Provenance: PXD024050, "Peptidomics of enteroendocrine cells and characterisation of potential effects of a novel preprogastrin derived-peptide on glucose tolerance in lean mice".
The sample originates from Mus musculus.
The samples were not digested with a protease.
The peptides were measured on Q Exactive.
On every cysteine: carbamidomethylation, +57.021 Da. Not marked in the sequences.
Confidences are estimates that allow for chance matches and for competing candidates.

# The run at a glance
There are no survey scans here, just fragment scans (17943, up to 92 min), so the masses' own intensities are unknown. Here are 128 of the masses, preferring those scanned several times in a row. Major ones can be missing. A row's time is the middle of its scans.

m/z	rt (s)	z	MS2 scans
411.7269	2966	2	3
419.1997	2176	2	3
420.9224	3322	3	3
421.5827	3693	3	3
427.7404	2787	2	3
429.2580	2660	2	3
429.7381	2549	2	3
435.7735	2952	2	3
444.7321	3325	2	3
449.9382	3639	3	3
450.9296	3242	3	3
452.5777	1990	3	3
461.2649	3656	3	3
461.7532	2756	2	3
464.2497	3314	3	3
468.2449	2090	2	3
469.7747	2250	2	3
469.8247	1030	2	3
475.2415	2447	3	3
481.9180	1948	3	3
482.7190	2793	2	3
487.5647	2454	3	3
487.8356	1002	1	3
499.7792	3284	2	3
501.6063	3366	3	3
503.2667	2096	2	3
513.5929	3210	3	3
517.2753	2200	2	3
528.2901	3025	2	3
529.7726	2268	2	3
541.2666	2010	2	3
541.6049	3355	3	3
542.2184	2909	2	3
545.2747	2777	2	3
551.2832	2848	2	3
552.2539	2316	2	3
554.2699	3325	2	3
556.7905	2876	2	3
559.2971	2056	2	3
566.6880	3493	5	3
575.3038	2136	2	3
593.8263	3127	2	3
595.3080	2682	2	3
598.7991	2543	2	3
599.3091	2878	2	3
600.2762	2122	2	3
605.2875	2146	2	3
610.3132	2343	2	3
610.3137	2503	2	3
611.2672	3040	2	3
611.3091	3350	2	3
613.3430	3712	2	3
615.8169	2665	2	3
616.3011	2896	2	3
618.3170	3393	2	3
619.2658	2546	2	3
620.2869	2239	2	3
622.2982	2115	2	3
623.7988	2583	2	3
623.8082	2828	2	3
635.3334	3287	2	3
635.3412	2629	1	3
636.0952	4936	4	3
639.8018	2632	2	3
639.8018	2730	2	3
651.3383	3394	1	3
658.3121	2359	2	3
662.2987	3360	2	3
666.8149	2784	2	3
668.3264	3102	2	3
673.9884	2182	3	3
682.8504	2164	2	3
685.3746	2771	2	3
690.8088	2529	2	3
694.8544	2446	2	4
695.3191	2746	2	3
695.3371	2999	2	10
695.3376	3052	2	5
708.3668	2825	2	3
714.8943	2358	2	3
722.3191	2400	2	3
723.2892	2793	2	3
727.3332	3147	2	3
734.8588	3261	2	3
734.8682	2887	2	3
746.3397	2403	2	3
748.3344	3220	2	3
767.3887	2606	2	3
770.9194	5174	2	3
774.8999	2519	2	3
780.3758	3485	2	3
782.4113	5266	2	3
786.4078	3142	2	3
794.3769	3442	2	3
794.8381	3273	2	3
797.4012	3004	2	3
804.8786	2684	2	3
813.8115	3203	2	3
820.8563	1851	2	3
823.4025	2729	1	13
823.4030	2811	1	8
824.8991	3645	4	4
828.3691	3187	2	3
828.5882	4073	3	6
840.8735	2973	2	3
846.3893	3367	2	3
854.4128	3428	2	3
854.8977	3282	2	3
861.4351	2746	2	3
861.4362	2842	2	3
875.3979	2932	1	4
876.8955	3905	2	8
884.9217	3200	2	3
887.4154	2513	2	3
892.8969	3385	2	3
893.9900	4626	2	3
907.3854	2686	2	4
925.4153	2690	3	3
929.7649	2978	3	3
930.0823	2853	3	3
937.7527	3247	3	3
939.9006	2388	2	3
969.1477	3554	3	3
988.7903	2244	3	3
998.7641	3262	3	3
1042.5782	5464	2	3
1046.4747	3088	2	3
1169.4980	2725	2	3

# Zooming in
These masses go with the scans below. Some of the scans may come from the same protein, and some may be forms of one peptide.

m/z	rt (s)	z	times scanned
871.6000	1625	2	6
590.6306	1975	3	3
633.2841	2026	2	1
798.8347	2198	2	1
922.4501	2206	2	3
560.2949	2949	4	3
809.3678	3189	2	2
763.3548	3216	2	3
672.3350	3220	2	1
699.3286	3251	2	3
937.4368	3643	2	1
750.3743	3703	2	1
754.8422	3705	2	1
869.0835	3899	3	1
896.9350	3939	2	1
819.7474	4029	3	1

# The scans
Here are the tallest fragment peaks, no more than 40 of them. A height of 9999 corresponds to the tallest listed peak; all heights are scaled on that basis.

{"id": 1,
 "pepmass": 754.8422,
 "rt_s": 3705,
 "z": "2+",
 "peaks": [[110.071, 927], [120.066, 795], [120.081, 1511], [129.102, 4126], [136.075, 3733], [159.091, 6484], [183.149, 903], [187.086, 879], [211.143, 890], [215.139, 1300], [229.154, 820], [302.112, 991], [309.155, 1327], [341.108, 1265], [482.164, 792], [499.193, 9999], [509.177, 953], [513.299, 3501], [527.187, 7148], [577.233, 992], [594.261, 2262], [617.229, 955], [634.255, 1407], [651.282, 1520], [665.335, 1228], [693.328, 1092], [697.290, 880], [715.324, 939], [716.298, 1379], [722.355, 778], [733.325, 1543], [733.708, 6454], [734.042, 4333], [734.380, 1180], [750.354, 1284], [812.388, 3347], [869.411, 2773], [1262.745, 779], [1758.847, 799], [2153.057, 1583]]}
Peaks accounted for: 120.066 = y1; 812.388 = y8; 869.411 = y9; 341.108 = b3; 527.187 = b4; 697.290 = b6; 509.177 = b4-H2O; 499.193 = a4; 309.155 = internal-PPN; 594.261 = internal-PPNNNG; 159.091 = W immonium
Potential peptides:
1. (-17.03)-QNDWIGPPNNNGVT	90%
Protein: Pancreatic alpha-amylase 2a5 (Amy2a5, P00688)

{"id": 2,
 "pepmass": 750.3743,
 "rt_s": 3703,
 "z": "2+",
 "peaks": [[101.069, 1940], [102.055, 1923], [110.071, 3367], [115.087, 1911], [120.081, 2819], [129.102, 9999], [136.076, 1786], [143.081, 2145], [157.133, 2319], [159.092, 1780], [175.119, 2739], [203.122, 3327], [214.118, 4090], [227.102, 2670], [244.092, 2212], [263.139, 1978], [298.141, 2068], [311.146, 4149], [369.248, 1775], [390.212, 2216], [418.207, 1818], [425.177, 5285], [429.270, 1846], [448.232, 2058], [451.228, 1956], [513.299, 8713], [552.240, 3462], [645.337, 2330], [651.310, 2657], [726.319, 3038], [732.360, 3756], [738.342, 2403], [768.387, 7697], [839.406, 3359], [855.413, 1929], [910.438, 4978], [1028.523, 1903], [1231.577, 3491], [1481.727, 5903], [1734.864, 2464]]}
Peaks accounted for: 768.387 = y7; 855.413 = y8; 418.207 = b5; 645.337 = b7; 732.360 = b8; 390.212 = a5; 101.069 = Q immonium; 102.055 = E immonium; 120.081 = F immonium
Potential peptides:
1. GFGGVQVSPPNENVV	60%
Protein: Pancreatic alpha-amylase 2a5 (Amy2a5, P00688), if the peptide is right

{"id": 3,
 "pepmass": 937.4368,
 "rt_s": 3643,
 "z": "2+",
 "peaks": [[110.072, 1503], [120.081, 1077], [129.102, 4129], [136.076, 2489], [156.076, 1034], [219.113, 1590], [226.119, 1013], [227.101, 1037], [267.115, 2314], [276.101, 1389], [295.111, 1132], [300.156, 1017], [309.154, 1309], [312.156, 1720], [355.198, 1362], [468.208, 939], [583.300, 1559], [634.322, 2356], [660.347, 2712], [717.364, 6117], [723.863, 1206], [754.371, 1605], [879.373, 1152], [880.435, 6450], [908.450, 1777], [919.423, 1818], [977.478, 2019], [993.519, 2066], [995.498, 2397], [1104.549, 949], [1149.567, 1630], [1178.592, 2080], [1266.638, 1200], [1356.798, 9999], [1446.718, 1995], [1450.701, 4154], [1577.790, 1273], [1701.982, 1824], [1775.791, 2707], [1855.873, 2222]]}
Peaks accounted for: 879.373 = y8; 583.300 = b5; 995.498 = b9; 1149.567 = b11; 977.478 = b9-H2O; 110.072 = H immonium; 120.081 = F immonium; 136.076 = Y immonium
Potential peptides:
1. AVQFHPEVSPGPTDTEY	90%
Protein: Carbamoyl-phosphate synthase [ammonia], mitochondrial (Cps1, Q8C196)

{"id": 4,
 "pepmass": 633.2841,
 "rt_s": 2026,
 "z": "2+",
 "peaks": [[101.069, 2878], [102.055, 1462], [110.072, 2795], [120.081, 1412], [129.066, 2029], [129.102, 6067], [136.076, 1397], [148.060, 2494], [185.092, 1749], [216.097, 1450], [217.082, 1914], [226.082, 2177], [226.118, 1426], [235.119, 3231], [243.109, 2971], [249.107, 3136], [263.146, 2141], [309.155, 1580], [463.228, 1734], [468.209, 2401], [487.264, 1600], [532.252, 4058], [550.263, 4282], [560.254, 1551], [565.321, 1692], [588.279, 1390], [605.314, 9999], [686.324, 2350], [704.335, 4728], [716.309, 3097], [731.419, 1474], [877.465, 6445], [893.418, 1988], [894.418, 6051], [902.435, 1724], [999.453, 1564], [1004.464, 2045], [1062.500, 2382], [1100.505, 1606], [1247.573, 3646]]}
Peaks accounted for: 148.060 = y1; 249.107 = y2; 716.309 = y7; 235.119 = b2; 463.228 = b4; 550.263 = b5; 704.335 = b7; 902.435 = b9; 532.252 = b5-H2O; 686.324 = b7-H2O; 999.453 = b10-H2O; 1100.505 = b11-H2O; 468.209 = internal-PGPTD; 102.055 = E immonium; 110.072 = H immonium
Potential peptides:
1. HPEVSPGPTDTE	99%
Protein: Carbamoyl-phosphate synthase [ammonia], mitochondrial (Cps1, Q8C196)

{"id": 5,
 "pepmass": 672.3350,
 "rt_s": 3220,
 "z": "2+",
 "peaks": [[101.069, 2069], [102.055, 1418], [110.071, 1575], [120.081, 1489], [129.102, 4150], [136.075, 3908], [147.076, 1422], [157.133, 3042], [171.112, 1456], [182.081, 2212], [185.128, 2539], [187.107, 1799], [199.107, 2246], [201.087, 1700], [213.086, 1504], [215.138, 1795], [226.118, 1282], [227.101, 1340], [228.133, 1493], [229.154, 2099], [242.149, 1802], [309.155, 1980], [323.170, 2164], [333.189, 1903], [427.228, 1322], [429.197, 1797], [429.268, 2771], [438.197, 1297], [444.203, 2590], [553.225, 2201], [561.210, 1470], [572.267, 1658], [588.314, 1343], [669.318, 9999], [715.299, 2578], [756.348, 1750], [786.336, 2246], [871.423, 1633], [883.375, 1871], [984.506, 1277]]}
Peaks accounted for: 572.267 = y5; 669.318 = y6; 756.348 = y7; 588.314 = b6; 102.055 = E immonium; 120.081 = F immonium
Potential peptides:
1. FGGVQVSPPNENV	90%
Protein: Pancreatic alpha-amylase 2a5 (Amy2a5, P00688)

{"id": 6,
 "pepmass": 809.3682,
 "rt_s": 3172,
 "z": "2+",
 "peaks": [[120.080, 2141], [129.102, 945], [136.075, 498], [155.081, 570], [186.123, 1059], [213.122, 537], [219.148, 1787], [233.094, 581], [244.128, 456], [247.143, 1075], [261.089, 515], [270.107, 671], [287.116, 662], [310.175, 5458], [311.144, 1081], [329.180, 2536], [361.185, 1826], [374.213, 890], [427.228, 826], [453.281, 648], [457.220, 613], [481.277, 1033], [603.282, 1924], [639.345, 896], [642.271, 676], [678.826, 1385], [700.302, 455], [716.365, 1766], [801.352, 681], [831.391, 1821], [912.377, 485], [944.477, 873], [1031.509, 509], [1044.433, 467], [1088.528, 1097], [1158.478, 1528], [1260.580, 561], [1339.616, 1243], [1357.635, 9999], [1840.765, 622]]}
Peaks accounted for: 287.116 = y2; 457.220 = y4; 700.302 = y6; 801.352 = y7; 1044.433 = y9; 1158.478 = y10; 247.143 = b2; 361.185 = b3; 912.377 = y8-NH3; 219.148 = a2; 427.228 = internal-VNVN; 120.080 = F immonium
Potential peptides:
1. FVNVNDQTNEGIMH	99%
Protein: Carbamoyl-phosphate synthase [ammonia], mitochondrial (Cps1, Q8C196)

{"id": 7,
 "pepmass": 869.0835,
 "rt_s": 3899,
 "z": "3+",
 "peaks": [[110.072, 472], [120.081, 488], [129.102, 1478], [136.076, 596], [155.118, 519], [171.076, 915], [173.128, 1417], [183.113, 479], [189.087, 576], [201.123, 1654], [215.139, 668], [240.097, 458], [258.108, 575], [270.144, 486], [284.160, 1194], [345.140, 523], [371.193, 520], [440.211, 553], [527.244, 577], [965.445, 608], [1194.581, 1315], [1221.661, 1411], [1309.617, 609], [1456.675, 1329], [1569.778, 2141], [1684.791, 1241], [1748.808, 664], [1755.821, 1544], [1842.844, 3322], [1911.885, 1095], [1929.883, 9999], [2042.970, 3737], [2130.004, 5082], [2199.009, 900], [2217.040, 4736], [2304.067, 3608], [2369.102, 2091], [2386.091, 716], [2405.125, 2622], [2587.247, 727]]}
Peaks accounted for: 1194.581 = y10; 1309.617 = y11; 1456.675 = y12; 1569.778 = y13; 1684.791 = y14; 1755.821 = y15; 1842.844 = y16; 1929.883 = y17; 965.445 = y17^2+; 2042.970 = y18; 2130.004 = y19; 2217.040 = y20; 2304.067 = y21; 2405.125 = y22; 201.123 = b2; 1911.885 = y17-H2O; 2199.009 = y20-H2O; 183.113 = b2-H2O; 284.160 = b3-H2O; 371.193 = b4-H2O; 173.128 = a2; 171.076 = internal-ST-H2O; 189.087 = internal-ST; 240.097 = internal-EQ-H2O; 258.108 = internal-EQ; 120.081 = F immonium; 136.076 = Y immonium
Potential peptides:
1. LSTSSSISSADLFDEQRKQTAGNY	99%
Protein: ADP-ribosylation factor GTPase-activating protein 3 (Arfgap3, Q9D8S3)

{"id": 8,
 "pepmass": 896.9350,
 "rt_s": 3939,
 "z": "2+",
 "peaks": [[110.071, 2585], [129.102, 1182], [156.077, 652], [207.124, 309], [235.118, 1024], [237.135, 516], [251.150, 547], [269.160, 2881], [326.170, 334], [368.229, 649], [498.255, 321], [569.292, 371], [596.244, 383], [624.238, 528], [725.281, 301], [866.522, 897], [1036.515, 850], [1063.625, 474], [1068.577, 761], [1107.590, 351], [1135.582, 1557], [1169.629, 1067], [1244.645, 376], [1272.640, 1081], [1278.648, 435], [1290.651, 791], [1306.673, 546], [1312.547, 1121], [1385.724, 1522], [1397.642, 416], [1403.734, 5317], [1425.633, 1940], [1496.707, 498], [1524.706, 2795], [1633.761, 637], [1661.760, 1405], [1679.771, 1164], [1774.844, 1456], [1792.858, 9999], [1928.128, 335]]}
Peaks accounted for: 269.160 = y2; 368.229 = y3; 866.522 = y8; 1068.577 = y10; 1169.629 = y11; 1306.673 = y12; 1403.734 = y13; 624.238 = b5; 725.281 = b6; 1312.547 = b12; 1425.633 = b13; 1524.706 = b14; 1661.760 = b15; 251.150 = y2-H2O; 1385.724 = y13-H2O; 596.244 = a5; 1397.642 = a13; 1496.707 = a14; 1633.761 = a15; 1792.858 = precursor; 207.124 = internal-PH-CO; 235.118 = internal-PH; 237.135 = internal-VH; 110.071 = H immonium
Potential peptides:
1. (-17.03)-QYDPHTSDGRTAIVHL	99%
Protein: Pancreatic alpha-amylase 2a5 (Amy2a5, P00688)

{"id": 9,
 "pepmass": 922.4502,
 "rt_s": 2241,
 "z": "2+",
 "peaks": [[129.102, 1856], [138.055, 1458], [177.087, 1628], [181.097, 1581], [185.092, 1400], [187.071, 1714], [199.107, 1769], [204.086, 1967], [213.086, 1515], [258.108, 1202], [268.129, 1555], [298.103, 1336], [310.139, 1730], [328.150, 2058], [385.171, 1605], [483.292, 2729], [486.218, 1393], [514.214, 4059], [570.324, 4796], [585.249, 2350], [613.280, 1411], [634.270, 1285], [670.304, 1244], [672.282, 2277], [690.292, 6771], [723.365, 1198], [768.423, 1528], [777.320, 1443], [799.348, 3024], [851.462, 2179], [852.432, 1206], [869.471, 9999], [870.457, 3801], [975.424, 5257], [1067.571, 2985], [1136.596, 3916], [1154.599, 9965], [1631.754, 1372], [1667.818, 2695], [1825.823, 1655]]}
Peaks accounted for: 177.087 = y2; 690.292 = y7; 777.320 = y8; 975.424 = y10; 483.292 = b5; 570.324 = b6; 768.423 = b8; 869.471 = b9; 1067.571 = b11; 1154.599 = b12; 1667.818 = b17; 672.282 = y7-H2O; 851.462 = b9-H2O; 1136.596 = b12-H2O; 181.097 = internal-PT-H2O; 185.092 = internal-SP; 187.071 = internal-EG; 199.107 = internal-PT; 258.108 = internal-GEA; 310.139 = internal-PTE-H2O; 328.150 = internal-PTE; 385.171 = internal-PTEG; 514.214 = internal-PTEGE; 585.249 = internal-PTEGEA; 613.280 = internal-PTSPTE
Potential peptides:
1. KPASVSPTTPTSPTEGEAS	90%
Protein: Cytoplasmic dynein 1 light intermediate chain 1 (Dync1li1, Q8R1Q8)

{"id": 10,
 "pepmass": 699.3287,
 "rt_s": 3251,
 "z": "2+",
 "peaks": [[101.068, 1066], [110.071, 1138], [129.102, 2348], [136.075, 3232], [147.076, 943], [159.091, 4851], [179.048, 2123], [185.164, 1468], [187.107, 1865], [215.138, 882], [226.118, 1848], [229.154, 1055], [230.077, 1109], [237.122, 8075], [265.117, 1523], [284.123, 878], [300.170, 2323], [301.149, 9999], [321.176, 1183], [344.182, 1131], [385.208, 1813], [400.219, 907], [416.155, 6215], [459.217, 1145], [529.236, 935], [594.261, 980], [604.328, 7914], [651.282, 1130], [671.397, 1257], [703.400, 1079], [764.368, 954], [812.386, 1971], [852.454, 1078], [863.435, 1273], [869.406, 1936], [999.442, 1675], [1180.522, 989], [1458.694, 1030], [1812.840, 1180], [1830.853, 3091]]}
Against scan 1, the neutral mass is about 111.03 Da lighter. Recurring here: that scan's y8 and y9. Shifted by that mass: scan 1's b3 to 230.077 (b2 here), b4 to 416.155 (b3 here).
Peaks accounted for: 812.386 = y8; 869.406 = y9; 230.077 = b2; 416.155 = b3; 529.236 = b4; 159.091 = W immonium
Potential peptides:
1. NDWIGPPNNNGVT	90%
Protein: Pancreatic alpha-amylase 2a5 (Amy2a5, P00688)

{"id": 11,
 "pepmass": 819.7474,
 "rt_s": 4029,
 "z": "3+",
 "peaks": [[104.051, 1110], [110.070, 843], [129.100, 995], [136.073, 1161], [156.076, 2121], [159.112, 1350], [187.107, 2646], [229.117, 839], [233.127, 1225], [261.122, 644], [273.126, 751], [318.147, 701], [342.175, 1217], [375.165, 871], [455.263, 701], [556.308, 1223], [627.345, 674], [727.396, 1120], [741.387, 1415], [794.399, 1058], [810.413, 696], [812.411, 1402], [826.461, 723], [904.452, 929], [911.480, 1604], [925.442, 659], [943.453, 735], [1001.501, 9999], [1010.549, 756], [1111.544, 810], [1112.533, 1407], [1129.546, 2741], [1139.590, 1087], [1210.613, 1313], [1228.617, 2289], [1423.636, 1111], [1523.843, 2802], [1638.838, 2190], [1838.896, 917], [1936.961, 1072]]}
Peaks accounted for: 156.076 = y1; 342.175 = y3; 455.263 = y4; 556.308 = y5; 627.345 = y6; 741.387 = y7; 904.452 = y8; 1001.501 = y9; 187.107 = b2; 318.147 = b3; 1129.546 = b11; 1228.617 = b12; 1111.544 = b11-H2O; 1112.533 = b11-NH3; 1210.613 = b12-H2O; 159.112 = a2; 229.117 = internal-VE; 233.127 = internal-PY-CO; 261.122 = internal-PY; 375.165 = internal-PYN; 104.051 = M immonium; 110.070 = H immonium; 136.073 = Y immonium
Potential peptides:
1. SVMPSPKVSDTVVEPYNATLSVH	99%
Protein: Tubulin beta-2A chain (Tubb2a, Q7TMM9) (or a close relative)

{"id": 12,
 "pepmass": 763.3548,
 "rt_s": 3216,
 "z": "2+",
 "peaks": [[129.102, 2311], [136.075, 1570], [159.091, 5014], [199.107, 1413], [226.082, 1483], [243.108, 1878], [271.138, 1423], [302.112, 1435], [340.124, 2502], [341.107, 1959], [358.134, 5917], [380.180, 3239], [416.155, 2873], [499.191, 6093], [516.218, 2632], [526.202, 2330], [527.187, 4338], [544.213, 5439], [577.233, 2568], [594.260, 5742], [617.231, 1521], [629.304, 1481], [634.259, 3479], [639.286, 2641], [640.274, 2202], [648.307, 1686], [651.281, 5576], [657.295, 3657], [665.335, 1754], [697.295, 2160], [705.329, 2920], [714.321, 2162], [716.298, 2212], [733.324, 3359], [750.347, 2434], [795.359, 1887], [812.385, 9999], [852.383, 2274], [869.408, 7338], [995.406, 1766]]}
Relative to scan 1, the neutral mass is about 17.03 Da heavier. Recurring here: that scan's y8 and y9. Shifted by that mass: scan 1's b3 to 358.134, b4 to 544.213, b6 to 714.321.
Peaks accounted for: 812.385 = y8; 869.408 = y9; 243.108 = b2; 358.134 = b3; 544.213 = b4; 657.295 = b5; 714.321 = b6; 795.359 = y8-NH3; 852.383 = y9-NH3; 226.082 = b2-NH3; 340.124 = b3-H2O; 341.107 = b3-NH3; 526.202 = b4-H2O; 527.187 = b4-NH3; 639.286 = b5-H2O; 640.274 = b5-NH3; 697.295 = b6-NH3; 516.218 = a4; 629.304 = a5; 271.138 = internal-NGV; 302.112 = internal-DW; 416.155 = internal-NDW; 594.260 = internal-PPNNNG; 159.091 = W immonium
Potential peptides:
1. QNDWIGPPNNNGVT	90%
Protein: Pancreatic alpha-amylase 2a5 (Amy2a5, P00688)

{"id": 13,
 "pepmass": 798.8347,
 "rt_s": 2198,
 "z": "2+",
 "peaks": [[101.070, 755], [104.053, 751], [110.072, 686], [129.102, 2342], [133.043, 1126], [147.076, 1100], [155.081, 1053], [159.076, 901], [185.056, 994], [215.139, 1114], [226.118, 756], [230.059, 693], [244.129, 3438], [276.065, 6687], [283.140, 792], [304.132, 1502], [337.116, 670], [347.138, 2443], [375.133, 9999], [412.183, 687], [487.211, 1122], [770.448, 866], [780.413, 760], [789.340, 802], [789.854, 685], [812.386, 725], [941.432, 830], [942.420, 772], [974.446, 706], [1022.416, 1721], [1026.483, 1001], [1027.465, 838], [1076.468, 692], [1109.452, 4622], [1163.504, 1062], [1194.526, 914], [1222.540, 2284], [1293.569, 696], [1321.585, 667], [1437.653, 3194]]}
Peaks accounted for: 337.116 = y3; 1022.416 = y10; 1109.452 = y11; 1222.540 = y12; 1321.585 = y13; 276.065 = b2; 375.133 = b3; 974.446 = b9; 159.076 = y2-H2O; 133.043 = a1; 347.138 = a3; 244.129 = internal-DK
Potential peptides:
1. CDVISGDKVDGNCTG	90%
Protein: Pancreatic alpha-amylase 2a5 (Amy2a5, P00688) (or a close relative)

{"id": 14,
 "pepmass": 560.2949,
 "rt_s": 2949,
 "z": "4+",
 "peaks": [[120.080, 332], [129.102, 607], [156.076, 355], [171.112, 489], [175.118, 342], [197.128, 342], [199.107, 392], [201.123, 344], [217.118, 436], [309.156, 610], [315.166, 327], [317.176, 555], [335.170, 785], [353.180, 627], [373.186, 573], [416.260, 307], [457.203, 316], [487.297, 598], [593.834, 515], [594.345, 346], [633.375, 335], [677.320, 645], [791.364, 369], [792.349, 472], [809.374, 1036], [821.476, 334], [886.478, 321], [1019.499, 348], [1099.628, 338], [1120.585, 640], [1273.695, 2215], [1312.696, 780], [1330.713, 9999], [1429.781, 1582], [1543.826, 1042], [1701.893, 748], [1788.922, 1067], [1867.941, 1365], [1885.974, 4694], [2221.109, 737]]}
Peaks accounted for: 175.118 = y1; 416.260 = y4; 487.297 = y5; 1099.628 = y11; 593.834 = y12^2+; 1273.695 = y13; 1330.713 = y14; 1429.781 = y15; 1543.826 = y16; 1701.893 = y18; 1788.922 = y19; 1885.974 = y20; 353.180 = b4; 809.374 = b9; 1312.696 = y14-H2O; 335.170 = b4-H2O; 677.320 = b8-H2O; 791.364 = b9-H2O; 792.349 = b9-NH3; 171.112 = internal-AV; 199.107 = internal-PT; 315.166 = internal-TNV; 457.203 = internal-PSGTN
Potential peptides:
1. PGPTPSGTNVGSSGRSPSKAVAAR	99%
Protein: Protein transport protein Sec61 subunit beta (Sec61b, Q9CQS8)

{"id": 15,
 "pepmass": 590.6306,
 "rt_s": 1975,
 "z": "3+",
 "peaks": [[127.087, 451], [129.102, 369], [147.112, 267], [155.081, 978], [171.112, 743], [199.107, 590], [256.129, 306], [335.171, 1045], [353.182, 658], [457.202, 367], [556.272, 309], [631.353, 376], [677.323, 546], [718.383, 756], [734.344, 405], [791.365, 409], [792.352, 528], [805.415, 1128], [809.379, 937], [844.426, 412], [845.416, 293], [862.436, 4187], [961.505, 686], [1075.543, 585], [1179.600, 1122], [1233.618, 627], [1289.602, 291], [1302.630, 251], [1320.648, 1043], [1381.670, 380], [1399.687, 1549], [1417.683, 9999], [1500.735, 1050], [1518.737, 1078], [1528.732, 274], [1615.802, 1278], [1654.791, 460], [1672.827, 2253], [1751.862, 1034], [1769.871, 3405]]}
Against scan 14, the neutral mass is about 468.28 Da lighter. Recurring here: that scan's b4 and b9. Shifted by that mass: scan 14's y11 to 631.353 (y6 here), y13 to 805.415 (y8 here), y14 to 862.436 (y9 here), y15 to 961.505 (y10 here), y16 to 1075.543 (y11 here).
Peaks accounted for: 147.112 = y1; 631.353 = y6; 718.383 = y7; 805.415 = y8; 862.436 = y9; 961.505 = y10; 1075.543 = y11; 1233.618 = y13; 1320.648 = y14; 1518.737 = y16; 1615.802 = y17; 1672.827 = y18; 155.081 = b2; 353.182 = b4; 809.379 = b9; 129.102 = y1-H2O; 844.426 = y9-H2O; 845.416 = y9-NH3; 1302.630 = y14-H2O; 1399.687 = y15-H2O; 1500.735 = y16-H2O; 335.171 = b4-H2O; 677.323 = b8-H2O; 791.365 = b9-H2O; 792.352 = b9-NH3; 127.087 = a2; 1769.871 = precursor; 171.112 = internal-PT-CO; 199.107 = internal-PT; 256.129 = internal-GPT; 457.202 = internal-PSGTN; 556.272 = internal-PSGTNV
Potential peptides:
1. PGPTPSGTNVGSSGRSPSK	99%
Protein: Protein transport protein Sec61 subunit beta (Sec61b, Q9CQS8)

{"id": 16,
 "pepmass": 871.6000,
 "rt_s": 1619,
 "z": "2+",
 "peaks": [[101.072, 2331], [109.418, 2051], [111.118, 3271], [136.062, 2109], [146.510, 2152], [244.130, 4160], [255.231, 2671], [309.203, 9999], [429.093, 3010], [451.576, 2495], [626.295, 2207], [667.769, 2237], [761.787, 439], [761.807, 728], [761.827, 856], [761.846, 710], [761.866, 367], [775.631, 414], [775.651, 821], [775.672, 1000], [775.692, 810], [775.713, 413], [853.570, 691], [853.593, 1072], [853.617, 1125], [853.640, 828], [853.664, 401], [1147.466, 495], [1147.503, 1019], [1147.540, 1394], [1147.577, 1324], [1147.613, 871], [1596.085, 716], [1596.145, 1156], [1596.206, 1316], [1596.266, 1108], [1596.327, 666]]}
Peaks accounted for: nothing assigned
Potential peptides: no peptide assigned

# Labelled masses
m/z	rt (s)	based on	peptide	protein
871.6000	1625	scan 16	unassigned	-
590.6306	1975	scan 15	PGPTPSGTNVGSSGRSPSK	Sec61b
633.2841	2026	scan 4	HPEVSPGPTDTE	Cps1
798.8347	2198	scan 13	CDVISGDKVDGNCTG	Amy2a5 (or a close relative)
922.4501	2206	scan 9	KPASVSPTTPTSPTEGEAS	Dync1li1
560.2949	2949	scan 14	PGPTPSGTNVGSSGRSPSKAVAAR	Sec61b
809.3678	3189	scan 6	FVNVNDQTNEGIMH	Cps1
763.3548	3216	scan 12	QNDWIGPPNNNGVT	Amy2a5
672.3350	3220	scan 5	FGGVQVSPPNENV	Amy2a5
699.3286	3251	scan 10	NDWIGPPNNNGVT	Amy2a5
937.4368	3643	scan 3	AVQFHPEVSPGPTDTEY	Cps1
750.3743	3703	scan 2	GFGGVQVSPPNENVV (uncertain)	Amy2a5, if the peptide is right
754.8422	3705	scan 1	(-17.03)-QNDWIGPPNNNGVT	Amy2a5
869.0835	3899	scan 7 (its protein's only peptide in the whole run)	LSTSSSISSADLFDEQRKQTAGNY	Arfgap3 (rests on one peptide)
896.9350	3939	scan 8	(-17.03)-QYDPHTSDGRTAIVHL	Amy2a5
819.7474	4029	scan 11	SVMPSPKVSDTVVEPYNATLSVH	Tubb2a (or a close relative)

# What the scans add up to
- Scans 1, 5, 8, 10, 12 and 13: 5 peptides of Pancreatic alpha-amylase 2a5 (Amy2a5, P00688). These scans cover residues 16-31, 52-64, 366-379 and 462-476 of its 508 residues. 1 of the peptides could also come from a close relative. Scan 2 may belong here too.
- Scans 3, 4 and 6: 3 peptides of Carbamoyl-phosphate synthase [ammonia], mitochondrial (Cps1, Q8C196). These scans cover residues 353-366 and 373-389 of its 1500 residues.
- Scans 14 and 15: 2 peptides of Protein transport protein Sec61 subunit beta (Sec61b, Q9CQS8). These scans cover residues 2-25 of its 96 residues.